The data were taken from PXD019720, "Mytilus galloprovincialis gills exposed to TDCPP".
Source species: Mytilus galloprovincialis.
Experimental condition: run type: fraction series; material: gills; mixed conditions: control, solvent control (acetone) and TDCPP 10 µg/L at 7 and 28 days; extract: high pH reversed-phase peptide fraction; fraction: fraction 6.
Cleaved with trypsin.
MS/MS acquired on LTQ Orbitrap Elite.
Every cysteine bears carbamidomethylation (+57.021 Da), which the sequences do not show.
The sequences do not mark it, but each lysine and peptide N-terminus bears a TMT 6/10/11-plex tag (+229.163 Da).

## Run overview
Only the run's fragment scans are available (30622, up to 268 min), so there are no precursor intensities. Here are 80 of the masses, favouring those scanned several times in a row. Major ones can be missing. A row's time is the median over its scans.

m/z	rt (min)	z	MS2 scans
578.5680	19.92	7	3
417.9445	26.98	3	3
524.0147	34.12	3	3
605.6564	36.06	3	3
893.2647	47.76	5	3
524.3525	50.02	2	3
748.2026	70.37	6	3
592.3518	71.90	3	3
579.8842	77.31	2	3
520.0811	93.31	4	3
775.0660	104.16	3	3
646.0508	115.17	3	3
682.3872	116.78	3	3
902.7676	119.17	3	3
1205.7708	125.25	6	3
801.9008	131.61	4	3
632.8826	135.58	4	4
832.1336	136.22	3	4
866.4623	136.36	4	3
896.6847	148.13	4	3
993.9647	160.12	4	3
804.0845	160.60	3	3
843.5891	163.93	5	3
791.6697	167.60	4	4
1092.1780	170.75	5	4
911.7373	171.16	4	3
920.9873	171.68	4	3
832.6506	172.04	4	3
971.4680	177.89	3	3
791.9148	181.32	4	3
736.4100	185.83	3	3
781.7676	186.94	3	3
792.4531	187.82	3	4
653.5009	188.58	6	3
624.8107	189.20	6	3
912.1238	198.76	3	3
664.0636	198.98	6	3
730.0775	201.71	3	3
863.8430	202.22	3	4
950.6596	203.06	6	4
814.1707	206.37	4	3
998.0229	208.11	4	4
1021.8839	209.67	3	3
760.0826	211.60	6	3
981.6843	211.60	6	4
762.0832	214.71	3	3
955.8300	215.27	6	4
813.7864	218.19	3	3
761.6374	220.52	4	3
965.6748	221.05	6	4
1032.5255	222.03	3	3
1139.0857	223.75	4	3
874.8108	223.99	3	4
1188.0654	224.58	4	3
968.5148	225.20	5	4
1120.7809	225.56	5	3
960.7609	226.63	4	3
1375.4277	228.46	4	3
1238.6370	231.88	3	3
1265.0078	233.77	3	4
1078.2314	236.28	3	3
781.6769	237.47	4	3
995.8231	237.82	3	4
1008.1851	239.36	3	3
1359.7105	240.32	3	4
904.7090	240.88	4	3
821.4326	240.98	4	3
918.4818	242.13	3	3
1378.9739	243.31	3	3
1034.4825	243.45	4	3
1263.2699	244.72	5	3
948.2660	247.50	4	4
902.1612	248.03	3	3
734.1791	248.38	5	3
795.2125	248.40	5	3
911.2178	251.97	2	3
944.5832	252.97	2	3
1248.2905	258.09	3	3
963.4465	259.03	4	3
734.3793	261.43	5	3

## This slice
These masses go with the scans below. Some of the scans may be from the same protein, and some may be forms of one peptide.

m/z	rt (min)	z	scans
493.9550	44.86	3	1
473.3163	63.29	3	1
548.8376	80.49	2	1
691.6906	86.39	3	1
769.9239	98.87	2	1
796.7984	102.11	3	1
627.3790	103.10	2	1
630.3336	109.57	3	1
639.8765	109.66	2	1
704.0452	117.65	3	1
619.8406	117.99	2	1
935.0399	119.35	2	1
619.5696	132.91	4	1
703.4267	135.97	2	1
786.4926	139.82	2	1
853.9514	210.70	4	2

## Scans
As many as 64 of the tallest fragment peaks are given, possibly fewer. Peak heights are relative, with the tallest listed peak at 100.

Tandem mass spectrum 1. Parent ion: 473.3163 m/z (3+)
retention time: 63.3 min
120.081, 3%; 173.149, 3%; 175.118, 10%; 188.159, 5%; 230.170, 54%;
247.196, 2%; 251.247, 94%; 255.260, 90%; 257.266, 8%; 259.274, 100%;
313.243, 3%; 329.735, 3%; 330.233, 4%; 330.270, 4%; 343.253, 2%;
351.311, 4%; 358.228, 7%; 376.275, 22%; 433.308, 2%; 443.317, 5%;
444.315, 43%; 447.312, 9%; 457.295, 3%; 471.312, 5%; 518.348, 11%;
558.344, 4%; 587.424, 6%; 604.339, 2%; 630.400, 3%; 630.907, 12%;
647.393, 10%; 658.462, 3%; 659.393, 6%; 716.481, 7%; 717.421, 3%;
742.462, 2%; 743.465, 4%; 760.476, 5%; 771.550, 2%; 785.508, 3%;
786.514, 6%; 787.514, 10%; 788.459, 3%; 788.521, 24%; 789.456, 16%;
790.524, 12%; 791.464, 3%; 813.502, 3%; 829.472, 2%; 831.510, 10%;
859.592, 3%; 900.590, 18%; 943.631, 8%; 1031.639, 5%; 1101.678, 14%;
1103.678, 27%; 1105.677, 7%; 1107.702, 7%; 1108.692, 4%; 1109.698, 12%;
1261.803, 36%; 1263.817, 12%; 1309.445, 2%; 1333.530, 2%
Interpretation: KALEAAK
Reliability: 45%
Not ruled out: KAIEAAK (45%)
Leucine and isoleucine cannot be told apart here.
Identified fragments for the first candidate: {"y1": 376.28, "y2": 447.31, "y3": 518.35, "y4": 647.39, "y5": 760.48, "y6": 831.51, "b1": 587.42, "b2": 658.46, "b2^2+": 329.74, "b3": 771.55, "b4": 900.59, "y5-H2O": 742.46, "y6-H2O": 813.50, "whole tag": 230.17}

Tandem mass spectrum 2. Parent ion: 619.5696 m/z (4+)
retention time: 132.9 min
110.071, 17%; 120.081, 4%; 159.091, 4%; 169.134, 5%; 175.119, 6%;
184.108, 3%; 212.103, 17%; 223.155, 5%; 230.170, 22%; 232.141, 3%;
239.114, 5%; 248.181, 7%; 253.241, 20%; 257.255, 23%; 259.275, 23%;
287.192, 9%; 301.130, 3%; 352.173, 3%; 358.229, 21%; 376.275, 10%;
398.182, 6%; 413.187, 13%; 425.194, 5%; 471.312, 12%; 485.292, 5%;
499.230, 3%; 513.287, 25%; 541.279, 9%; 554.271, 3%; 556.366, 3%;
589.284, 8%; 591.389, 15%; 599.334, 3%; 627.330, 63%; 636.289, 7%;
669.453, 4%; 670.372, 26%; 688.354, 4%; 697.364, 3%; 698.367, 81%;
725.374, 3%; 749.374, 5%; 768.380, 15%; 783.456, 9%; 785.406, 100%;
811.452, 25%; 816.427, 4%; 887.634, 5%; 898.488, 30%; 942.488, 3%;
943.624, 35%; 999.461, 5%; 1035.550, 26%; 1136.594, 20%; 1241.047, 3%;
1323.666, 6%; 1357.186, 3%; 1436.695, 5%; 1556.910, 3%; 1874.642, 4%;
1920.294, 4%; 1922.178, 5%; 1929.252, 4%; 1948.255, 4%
Interpretation: GPENALMPNWTHLPVGYHGR
Reliability: 99%
Identified fragments: {"y1": 175.12, "y2": 232.14, "y5": 589.28, "y6": 688.35, "y7": 785.41, "y8": 898.49, "y9": 1035.55, "y10": 1136.59, "b1": 287.19, "b3": 513.29, "b4": 627.33, "b5": 698.37, "b6": 811.45, "b7": 942.49, "y3-NH3": 352.17, "y7-NH3": 768.38, "a3": 485.29, "a4": 599.33, "a5": 670.37, "a6": 783.46, "PN-CO internal": 184.11, "PN internal": 212.10, "TH internal": 239.11, "NW internal": 301.13, "PNW internal": 398.18, "WTH internal": 425.19, "PNWT internal": 499.23, "PVGYH internal": 554.27, "PNWTH internal": 636.29, "PNWTHL internal": 749.37, "H immonium": 110.07, "W immonium": 159.09, "whole tag": 230.17}

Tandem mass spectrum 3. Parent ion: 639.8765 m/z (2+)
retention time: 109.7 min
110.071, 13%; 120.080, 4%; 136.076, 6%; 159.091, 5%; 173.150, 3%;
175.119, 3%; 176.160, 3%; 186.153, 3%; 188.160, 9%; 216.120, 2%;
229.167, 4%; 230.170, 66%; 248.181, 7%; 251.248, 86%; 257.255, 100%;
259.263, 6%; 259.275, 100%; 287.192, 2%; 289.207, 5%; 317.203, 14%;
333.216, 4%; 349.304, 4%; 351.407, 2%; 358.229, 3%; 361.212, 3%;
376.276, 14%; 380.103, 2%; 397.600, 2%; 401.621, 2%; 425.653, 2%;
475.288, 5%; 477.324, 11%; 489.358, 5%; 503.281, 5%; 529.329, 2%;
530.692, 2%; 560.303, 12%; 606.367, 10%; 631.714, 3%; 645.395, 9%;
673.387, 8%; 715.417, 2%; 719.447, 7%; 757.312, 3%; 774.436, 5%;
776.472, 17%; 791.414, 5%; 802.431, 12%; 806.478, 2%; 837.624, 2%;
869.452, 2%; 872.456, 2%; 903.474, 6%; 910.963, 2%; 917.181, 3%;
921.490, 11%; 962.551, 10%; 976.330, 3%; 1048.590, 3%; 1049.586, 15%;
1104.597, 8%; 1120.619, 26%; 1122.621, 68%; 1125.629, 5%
Interpretation: SWGLETK
Reliability: 99%
Identified fragments: {"y1": 376.28, "y2": 477.32, "y3": 606.37, "y4": 719.45, "y5": 776.47, "y6": 962.55, "b1": 317.20, "b2": 503.28, "b3": 560.30, "b4": 673.39, "b5": 802.43, "b6": 903.47, "a1": 289.21, "a2": 475.29, "a4": 645.40, "a5": 774.44, "W immonium": 159.09, "whole tag": 230.17}

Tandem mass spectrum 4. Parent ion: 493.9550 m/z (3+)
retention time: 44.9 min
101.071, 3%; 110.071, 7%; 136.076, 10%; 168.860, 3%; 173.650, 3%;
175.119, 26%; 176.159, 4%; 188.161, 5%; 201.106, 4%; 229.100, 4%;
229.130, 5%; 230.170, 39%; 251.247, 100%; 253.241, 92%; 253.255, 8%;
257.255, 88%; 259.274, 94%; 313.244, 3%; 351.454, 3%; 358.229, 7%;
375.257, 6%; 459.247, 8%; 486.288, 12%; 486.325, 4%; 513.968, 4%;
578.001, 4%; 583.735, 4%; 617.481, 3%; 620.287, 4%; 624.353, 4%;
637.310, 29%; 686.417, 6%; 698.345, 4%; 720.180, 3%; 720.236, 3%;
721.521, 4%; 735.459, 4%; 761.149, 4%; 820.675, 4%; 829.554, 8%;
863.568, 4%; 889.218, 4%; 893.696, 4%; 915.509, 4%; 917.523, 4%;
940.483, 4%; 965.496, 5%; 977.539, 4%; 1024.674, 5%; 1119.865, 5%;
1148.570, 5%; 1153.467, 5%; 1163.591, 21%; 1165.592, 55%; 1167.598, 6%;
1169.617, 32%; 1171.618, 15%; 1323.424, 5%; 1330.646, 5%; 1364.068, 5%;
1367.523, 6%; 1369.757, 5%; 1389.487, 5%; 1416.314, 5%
Interpretation: QQKPMYAR
Reliability: 90%
Identified fragments: {"y1": 175.12, "y5": 637.31, "b1": 358.23, "b2": 486.29, "y2-NH3": 229.13, "y5-NH3": 620.29, "y6-NH3": 977.54, "Q immonium": 101.07, "Y immonium": 136.08, "whole tag": 230.17}

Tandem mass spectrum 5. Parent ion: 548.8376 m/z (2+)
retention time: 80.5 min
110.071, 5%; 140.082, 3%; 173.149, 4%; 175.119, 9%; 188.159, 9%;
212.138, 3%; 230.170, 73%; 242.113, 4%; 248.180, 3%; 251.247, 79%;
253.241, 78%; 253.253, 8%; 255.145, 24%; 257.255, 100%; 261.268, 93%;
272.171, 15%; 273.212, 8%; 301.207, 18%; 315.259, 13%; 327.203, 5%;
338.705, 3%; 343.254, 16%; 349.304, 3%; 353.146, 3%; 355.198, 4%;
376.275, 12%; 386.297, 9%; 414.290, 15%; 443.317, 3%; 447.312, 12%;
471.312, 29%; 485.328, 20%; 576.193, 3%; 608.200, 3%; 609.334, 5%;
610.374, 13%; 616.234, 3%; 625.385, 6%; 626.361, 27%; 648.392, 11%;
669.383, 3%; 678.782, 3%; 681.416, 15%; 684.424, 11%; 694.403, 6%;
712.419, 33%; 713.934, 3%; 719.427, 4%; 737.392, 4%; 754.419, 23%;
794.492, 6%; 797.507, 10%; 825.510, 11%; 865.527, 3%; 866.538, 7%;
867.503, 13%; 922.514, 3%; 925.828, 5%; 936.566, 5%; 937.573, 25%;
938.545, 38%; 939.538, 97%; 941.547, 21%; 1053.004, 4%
Interpretation: IQPGSIPR
Reliability: 99%
Identified fragments: {"y1": 175.12, "y2": 272.17, "y6": 626.36, "y7": 754.42, "b1": 343.25, "b2": 471.31, "b4": 625.39, "b5": 712.42, "b6": 825.51, "y2-NH3": 255.15, "y6-NH3": 609.33, "y7-NH3": 737.39, "b5-H2O": 694.40, "a1": 315.26, "a2": 443.32, "a5": 684.42, "a6": 797.51, "PGS internal": 242.11, "PGSI internal": 355.20, "whole tag": 230.17}

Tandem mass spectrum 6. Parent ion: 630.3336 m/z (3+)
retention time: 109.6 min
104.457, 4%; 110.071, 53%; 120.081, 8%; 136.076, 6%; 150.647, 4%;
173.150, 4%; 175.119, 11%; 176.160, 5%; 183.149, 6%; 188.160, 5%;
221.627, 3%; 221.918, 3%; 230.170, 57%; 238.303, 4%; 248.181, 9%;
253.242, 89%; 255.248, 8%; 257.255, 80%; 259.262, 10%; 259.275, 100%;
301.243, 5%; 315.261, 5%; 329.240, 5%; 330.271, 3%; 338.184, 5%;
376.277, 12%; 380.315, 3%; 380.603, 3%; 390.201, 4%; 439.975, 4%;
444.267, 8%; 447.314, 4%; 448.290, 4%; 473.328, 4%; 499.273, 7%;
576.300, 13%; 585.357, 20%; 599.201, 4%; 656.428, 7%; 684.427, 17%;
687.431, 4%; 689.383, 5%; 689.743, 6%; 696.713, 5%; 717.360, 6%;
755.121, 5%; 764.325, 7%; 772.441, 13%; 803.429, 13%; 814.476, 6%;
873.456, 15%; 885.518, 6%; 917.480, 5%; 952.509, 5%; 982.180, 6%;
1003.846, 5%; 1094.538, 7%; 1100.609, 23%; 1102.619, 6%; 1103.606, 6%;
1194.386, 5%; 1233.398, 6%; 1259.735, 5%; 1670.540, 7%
Interpretation: CSVLNNVGVGNSNIGR
Reliability: 90%
Identified fragments: {"y1": 175.12, "y7": 717.36, "y9": 873.46, "b1": 390.20, "b3": 576.30, "b4": 689.38, "b5": 803.43, "b6": 917.48, "y4-NH3^2+": 221.63, "whole tag": 230.17}

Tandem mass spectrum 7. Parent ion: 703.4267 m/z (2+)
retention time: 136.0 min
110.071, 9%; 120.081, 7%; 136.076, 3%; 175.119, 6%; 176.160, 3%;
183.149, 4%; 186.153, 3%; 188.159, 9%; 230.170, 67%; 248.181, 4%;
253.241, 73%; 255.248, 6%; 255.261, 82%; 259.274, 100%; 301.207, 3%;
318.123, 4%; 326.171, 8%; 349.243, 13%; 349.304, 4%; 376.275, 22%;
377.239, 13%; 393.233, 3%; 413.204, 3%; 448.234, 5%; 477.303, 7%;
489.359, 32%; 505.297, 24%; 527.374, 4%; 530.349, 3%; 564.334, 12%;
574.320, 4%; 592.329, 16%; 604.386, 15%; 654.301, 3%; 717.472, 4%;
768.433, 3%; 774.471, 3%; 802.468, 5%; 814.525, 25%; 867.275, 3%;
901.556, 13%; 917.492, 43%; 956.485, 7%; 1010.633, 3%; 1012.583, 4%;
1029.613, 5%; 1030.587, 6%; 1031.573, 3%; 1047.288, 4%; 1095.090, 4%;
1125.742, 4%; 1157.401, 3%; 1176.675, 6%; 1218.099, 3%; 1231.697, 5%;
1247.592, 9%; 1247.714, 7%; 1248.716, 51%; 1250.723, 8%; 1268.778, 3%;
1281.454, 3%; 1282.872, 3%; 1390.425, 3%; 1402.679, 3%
Interpretation: FQSPIDIK
Reliability: 99%
Identified fragments: {"y1": 376.28, "y2": 489.36, "y3": 604.39, "y4": 717.47, "y5": 814.53, "y6": 901.56, "y7": 1029.61, "b1": 377.24, "b2": 505.30, "b3": 592.33, "b5": 802.47, "b6": 917.49, "b3-H2O": 574.32, "a1": 349.24, "a2": 477.30, "a3": 564.33, "a5": 774.47, "PID internal": 326.17, "SPID internal": 413.20, "F immonium": 120.08, "whole tag": 230.17}

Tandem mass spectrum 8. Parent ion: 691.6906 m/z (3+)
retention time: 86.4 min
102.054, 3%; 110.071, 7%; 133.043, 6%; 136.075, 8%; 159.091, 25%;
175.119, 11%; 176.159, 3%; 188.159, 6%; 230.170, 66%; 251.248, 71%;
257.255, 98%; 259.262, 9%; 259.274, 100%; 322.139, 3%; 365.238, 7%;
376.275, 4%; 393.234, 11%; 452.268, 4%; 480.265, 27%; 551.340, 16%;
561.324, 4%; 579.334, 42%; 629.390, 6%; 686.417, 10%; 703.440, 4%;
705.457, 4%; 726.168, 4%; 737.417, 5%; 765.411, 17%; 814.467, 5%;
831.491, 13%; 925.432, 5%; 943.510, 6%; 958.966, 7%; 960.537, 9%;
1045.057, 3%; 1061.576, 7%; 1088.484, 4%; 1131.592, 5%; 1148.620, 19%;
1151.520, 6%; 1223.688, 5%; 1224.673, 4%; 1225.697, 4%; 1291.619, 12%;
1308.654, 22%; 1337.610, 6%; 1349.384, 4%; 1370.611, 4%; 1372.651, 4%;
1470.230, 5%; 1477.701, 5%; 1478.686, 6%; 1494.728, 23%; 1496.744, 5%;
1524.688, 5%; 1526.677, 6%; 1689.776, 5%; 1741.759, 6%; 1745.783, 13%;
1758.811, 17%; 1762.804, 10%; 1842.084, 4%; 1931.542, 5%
Interpretation: YSVWCSTEQGNKR
Reliability: 99%
Identified fragments: {"y1": 175.12, "y4": 703.44, "y5": 831.49, "y6": 960.54, "y7": 1061.58, "y8": 1148.62, "y9": 1308.65, "y10": 1494.73, "b1": 393.23, "b2": 480.27, "b3": 579.33, "b4": 765.41, "b5": 925.43, "b9": 1370.61, "y3-NH3": 629.39, "y4-NH3": 686.42, "y5-NH3": 814.47, "y6-NH3": 943.51, "y8-NH3": 1131.59, "y9-NH3": 1291.62, "y10-NH3": 1477.70, "b3-H2O": 561.32, "a1": 365.24, "a2": 452.27, "a3": 551.34, "a4": 737.42, "E immonium": 102.05, "C(cam) immonium": 133.04, "Y immonium": 136.08, "W immonium": 159.09, "whole tag": 230.17}

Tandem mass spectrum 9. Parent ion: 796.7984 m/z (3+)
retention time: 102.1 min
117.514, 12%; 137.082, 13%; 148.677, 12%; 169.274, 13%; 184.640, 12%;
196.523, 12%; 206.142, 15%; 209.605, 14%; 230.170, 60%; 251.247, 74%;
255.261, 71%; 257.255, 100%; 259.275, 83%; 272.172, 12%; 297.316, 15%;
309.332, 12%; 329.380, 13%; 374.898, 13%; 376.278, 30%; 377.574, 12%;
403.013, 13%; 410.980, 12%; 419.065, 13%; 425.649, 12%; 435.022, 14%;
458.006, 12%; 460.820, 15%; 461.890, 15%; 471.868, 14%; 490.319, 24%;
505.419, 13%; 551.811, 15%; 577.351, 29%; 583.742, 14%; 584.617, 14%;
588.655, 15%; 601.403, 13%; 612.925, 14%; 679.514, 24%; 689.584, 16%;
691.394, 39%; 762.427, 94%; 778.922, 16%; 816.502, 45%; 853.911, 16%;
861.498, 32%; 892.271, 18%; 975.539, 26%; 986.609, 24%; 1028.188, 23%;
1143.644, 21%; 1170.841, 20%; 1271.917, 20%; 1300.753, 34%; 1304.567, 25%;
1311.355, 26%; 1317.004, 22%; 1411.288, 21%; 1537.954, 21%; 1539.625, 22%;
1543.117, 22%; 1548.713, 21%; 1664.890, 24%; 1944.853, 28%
Interpretation: NKN[Deamidated]GIVTNINVANSGGK
Reliability: 95%
Not ruled out: N[Deamidated]KNGIVTNINVANSGGK (5%)
The site of the modification is ambiguous.
Identified fragments for the first candidate: {"y1": 376.28, "y3": 490.32, "y4": 577.35, "y5": 691.39, "y6": 762.43, "y7": 861.50, "y8": 975.54, "b3": 816.50, "b5": 986.61, "b8": 1300.75, "whole tag": 230.17}

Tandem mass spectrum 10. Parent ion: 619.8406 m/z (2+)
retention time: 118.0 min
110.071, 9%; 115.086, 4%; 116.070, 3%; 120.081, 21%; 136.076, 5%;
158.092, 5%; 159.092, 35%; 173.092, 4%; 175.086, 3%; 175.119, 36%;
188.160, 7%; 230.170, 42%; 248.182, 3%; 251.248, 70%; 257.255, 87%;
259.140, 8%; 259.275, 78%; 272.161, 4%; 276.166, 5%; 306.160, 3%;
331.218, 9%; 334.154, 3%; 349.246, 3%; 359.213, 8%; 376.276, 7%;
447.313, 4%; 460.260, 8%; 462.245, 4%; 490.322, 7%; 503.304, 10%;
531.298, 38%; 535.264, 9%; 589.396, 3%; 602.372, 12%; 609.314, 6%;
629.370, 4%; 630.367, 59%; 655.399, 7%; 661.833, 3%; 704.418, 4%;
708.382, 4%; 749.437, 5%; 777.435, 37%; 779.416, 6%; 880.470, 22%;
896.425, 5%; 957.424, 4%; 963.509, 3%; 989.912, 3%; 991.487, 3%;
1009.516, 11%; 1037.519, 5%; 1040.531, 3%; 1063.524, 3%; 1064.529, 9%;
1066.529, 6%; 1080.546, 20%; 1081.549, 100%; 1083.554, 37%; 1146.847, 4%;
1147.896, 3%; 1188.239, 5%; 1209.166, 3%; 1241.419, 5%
Interpretation: ETAVFWTR
Reliability: 99%
Identified fragments: {"y1": 175.12, "y2": 276.17, "y3": 462.25, "y4": 609.31, "y5": 708.38, "y6": 779.42, "y7": 880.47, "b1": 359.21, "b2": 460.26, "b3": 531.30, "b4": 630.37, "b5": 777.44, "b6": 963.51, "y1-NH3": 158.09, "y2-NH3": 259.14, "a1": 331.22, "a3": 503.30, "a4": 602.37, "a5": 749.44, "TAV internal": 272.16, "F immonium": 120.08, "W immonium": 159.09, "whole tag": 230.17}

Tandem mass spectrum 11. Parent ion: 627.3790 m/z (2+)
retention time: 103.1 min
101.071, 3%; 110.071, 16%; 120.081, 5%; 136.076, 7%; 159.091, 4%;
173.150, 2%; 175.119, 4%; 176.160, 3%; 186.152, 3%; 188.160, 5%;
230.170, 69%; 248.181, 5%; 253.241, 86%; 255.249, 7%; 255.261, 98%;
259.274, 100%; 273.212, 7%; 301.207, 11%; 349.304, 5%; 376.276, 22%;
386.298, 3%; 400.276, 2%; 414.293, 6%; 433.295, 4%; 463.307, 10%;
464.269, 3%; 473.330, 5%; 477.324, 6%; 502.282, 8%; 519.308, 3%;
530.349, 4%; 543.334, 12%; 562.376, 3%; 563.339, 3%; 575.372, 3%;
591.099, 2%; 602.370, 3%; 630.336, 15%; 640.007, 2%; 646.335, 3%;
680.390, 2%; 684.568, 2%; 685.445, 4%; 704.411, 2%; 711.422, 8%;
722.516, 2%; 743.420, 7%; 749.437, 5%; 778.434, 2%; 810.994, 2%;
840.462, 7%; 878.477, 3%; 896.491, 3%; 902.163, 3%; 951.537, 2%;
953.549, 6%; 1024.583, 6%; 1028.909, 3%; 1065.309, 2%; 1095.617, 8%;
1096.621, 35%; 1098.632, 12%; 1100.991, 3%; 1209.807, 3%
Interpretation: AIESFTK
Reliability: 90%
Identified fragments: {"y1": 376.28, "y2": 477.32, "y4": 711.42, "y5": 840.46, "y6": 953.55, "b1": 301.21, "b2": 414.29, "b3": 543.33, "b6": 878.48, "a1": 273.21, "a2": 386.30, "F immonium": 120.08, "whole tag": 230.17}

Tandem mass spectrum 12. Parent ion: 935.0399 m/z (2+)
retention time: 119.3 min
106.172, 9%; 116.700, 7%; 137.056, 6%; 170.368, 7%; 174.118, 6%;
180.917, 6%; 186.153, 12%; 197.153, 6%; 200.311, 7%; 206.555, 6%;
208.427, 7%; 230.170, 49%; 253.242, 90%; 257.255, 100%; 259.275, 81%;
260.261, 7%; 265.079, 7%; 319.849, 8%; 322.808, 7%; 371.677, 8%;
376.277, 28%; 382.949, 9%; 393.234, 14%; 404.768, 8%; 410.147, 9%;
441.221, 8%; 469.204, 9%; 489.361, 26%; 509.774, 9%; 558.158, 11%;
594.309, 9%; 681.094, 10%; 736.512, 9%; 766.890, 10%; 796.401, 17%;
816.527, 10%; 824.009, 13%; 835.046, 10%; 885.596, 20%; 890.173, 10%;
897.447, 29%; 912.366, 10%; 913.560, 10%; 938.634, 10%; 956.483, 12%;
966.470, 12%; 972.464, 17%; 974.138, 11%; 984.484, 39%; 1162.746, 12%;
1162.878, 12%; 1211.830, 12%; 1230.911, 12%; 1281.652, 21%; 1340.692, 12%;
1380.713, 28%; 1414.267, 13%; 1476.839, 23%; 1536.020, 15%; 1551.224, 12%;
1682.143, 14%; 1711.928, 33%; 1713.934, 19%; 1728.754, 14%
Interpretation: YGGSTTTSPSLVIK
Reliability: 99%
Identified fragments: {"y1": 376.28, "y2": 489.36, "y6": 885.60, "y13": 1476.84, "b1": 393.23, "b4": 594.31, "b6": 796.40, "b7": 897.45, "b8": 984.48, "b11": 1281.65, "b12": 1380.71, "b8-H2O": 966.47, "a8": 956.48, "whole tag": 230.17}

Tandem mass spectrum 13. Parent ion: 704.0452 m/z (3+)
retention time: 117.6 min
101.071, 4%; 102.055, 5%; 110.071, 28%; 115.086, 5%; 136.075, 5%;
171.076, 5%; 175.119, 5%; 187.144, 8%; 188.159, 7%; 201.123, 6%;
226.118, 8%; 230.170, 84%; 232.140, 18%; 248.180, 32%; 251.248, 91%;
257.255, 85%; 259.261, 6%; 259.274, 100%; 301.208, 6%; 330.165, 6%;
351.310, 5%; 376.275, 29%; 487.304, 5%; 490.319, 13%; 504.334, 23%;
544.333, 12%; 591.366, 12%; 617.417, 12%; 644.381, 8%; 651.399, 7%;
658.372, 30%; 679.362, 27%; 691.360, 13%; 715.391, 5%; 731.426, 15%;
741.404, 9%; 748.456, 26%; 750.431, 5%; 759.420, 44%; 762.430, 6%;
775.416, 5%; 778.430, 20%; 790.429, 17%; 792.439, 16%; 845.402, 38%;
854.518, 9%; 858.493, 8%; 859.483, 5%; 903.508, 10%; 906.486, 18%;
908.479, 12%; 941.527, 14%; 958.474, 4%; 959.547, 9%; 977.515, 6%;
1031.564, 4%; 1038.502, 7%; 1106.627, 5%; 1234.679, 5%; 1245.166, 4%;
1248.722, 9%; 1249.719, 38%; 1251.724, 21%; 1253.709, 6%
Interpretation: ISGGNTVTIDMSNTNK
Reliability: 99%
Identified fragments: {"y1": 376.28, "y2": 490.32, "y3": 591.37, "y5": 792.44, "y7": 1038.50, "b3": 487.30, "b4": 544.33, "b5": 658.37, "b6": 759.42, "b7": 858.49, "b8": 959.55, "y5-NH3": 775.42, "b6-H2O": 741.40, "b8-H2O": 941.53, "a6": 731.43, "whole tag": 230.17}
Probable second peptide in the scan: AFENVIQK (2+, m/z 703.92): y2 504.33, y3 617.42, b4 691.36, b5 790.43, b6 903.51

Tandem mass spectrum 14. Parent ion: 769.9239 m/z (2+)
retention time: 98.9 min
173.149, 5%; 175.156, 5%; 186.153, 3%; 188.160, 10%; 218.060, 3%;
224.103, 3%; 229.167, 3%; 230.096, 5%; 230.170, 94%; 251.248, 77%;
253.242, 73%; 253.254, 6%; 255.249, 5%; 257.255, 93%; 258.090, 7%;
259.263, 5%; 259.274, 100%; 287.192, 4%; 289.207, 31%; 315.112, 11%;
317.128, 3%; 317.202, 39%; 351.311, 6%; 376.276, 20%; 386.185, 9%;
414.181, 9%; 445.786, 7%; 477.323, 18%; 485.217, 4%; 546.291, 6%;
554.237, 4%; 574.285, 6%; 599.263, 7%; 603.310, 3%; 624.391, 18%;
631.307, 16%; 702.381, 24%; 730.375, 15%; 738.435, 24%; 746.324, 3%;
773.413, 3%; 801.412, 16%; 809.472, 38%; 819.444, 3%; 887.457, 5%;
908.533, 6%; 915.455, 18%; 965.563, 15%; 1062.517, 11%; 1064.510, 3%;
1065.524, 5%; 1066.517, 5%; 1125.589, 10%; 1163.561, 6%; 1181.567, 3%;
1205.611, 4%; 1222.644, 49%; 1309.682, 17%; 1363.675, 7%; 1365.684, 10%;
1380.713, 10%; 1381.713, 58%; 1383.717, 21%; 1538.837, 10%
Interpretation: SPCGVANFTK
Reliability: 99%
Identified fragments: {"y1": 376.28, "y2": 477.32, "y3": 624.39, "y4": 738.44, "y5": 809.47, "y6": 908.53, "y7": 965.56, "y8": 1125.59, "y9": 1222.64, "b1": 317.20, "b3": 574.29, "b4": 631.31, "b5": 730.38, "b6": 801.41, "b7": 915.46, "b8": 1062.52, "b9": 1163.56, "y9-NH3": 1205.61, "y9-NH3^2+": 603.31, "a1": 289.21, "a3": 546.29, "a5": 702.38, "a6": 773.41, "a7": 887.46, "prec": 1538.84, "PCG internal": 315.11, "CGV internal": 317.13, "PCGV internal": 414.18, "PCGVA internal": 485.22, "PCGVAN internal": 599.26, "whole tag": 230.17}

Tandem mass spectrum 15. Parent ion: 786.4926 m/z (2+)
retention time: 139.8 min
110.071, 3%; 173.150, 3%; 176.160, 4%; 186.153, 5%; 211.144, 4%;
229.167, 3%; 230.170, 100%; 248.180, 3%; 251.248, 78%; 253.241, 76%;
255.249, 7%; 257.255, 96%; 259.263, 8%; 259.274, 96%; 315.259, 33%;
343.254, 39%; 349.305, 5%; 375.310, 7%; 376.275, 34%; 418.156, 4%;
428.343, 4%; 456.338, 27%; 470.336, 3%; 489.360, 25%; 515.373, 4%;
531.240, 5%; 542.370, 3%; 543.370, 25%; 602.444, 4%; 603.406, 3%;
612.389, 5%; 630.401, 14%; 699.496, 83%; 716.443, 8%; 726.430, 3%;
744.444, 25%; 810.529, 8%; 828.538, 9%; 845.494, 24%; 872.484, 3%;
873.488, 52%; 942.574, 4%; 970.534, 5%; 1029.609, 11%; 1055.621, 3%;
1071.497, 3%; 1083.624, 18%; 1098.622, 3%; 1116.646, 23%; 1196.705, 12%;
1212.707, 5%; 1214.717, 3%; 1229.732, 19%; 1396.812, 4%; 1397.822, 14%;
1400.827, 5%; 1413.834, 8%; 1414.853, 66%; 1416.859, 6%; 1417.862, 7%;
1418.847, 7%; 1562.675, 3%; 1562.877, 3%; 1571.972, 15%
Interpretation: ILSSNEPLLK
Reliability: 99%
Identified fragments: {"y1": 376.28, "y2": 489.36, "y3": 602.44, "y4": 699.50, "y5": 828.54, "y6": 942.57, "y7": 1029.61, "y8": 1116.65, "y9": 1229.73, "b1": 343.25, "b2": 456.34, "b3": 543.37, "b4": 630.40, "b5": 744.44, "b6": 873.49, "b7": 970.53, "b8": 1083.62, "b9": 1196.71, "y5-H2O": 810.53, "y9-NH3": 1212.71, "b4-H2O": 612.39, "b5-H2O": 726.43, "a1": 315.26, "a2": 428.34, "a3": 515.37, "a6": 845.49, "prec": 1571.97, "PL internal": 211.14, "SSNE internal": 418.16, "whole tag": 230.17}

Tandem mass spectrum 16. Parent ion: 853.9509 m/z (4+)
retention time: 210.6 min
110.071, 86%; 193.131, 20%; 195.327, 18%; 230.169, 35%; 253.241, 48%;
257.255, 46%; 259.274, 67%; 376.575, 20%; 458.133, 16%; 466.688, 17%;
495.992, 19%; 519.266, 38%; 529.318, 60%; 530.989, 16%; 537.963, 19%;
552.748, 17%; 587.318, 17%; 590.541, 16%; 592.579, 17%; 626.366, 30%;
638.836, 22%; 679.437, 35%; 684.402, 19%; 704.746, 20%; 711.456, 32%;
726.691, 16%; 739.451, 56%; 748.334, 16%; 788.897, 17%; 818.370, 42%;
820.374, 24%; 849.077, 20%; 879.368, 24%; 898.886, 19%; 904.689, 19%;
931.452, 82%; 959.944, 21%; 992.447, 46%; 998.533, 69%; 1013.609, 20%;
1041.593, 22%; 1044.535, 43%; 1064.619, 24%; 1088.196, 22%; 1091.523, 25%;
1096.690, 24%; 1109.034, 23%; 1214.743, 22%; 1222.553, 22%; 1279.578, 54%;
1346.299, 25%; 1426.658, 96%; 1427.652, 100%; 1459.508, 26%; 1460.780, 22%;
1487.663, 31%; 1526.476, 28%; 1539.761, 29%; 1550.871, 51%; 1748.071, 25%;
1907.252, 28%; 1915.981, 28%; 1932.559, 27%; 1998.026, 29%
Interpretation: LGEPIPIDKAEDHIFGMVLMNDWSAR
Reliability: 99%
Identified fragments: {"y4": 519.27, "y6": 748.33, "y7": 879.37, "y8": 992.45, "y9": 1091.52, "y10": 1222.55, "y11": 1279.58, "y12": 1426.66, "y13": 1539.76, "b3": 529.32, "b4": 626.37, "b5": 739.45, "b8": 1064.62, "b9^2+": 711.46, "H immonium": 110.07, "whole tag": 230.17, "y12 13C": 1427.65}

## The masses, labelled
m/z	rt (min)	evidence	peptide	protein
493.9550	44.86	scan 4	QQKPMYAR	Outer dynein arm-docking complex subunit 4 (A0A8B6DRX3)
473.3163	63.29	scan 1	KALEAAK (I or L uncertain)	Outer dynein arm-docking complex subunit 4 (A0A8B6DRX3)
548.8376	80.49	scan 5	IQPGSIPR	YTH domain-containing family protein (A0A8B6H3F8)
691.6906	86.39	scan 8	YSVWCSTEQGNKR	YTH domain-containing family protein (A0A8B6H3F8)
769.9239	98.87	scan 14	SPCGVANFTK	Small ribosomal subunit protein eS19 (A0A8B6HL62)
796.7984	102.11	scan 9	NKN[Deamidated]GIVTNINVANSGGK (site uncertain)	Hemicentin (A0A8B6GHQ6)
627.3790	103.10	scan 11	AIESFTK	Outer dynein arm-docking complex subunit 4 (A0A8B6DRX3)
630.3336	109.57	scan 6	CSVLNNVGVGNSNIGR	Hemicentin (A0A8B6GHQ6)
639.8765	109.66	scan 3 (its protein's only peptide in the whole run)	SWGLETK	Protein kinase domain-containing protein (A0A8B6GRC5) (rests on one peptide)
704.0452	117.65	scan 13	ISGGNTVTIDMSNTNK	Hemicentin (A0A8B6GHQ6)
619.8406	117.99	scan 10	ETAVFWTR	Hemicentin (A0A8B6GHQ6)
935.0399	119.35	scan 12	YGGSTTTSPSLVIK	Hemicentin (A0A8B6GHQ6)
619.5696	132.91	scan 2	GPENALMPNWTHLPVGYHGR	Fumarylacetoacetase (A0A8B6HBA9)
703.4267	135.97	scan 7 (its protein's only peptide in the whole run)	FQSPIDIK	carbonic anhydrase (A0A8B6EZE4) (rests on one peptide)
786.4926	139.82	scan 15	ILSSNEPLLK	Fumarylacetoacetase (A0A8B6HBA9)
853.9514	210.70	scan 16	LGEPIPIDKAEDHIFGMVLMNDWSAR	Fumarylacetoacetase (A0A8B6HBA9)

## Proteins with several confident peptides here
- Scans 1, 4 and 11: 3 peptides of Outer dynein arm-docking complex subunit 4 (MGAL_10B020476, A0A8B6DRX3). These scans cover residues 38-44, 268-275 and 445-451 of its 674 residues.
- Scans 2, 15 and 16: 3 peptides of Fumarylacetoacetase (MGAL_10B012253, A0A8B6HBA9). These scans cover residues 88-97, 143-162 and 213-238 of its 424 residues.
- Scans 5 and 8: 2 peptides of YTH domain-containing family protein (MGAL_10B069237, A0A8B6H3F8). These scans cover residues 227-234 and 352-364 of its 500 residues.
- Scans 6, 9, 10, 12 and 13: 5 peptides of Hemicentin (MGAL_10B052986, A0A8B6GHQ6). These scans cover residues 1326-1339, 1411-1427, 1918-1925, 3237-3252 and 3665-3680 of its 4073 residues.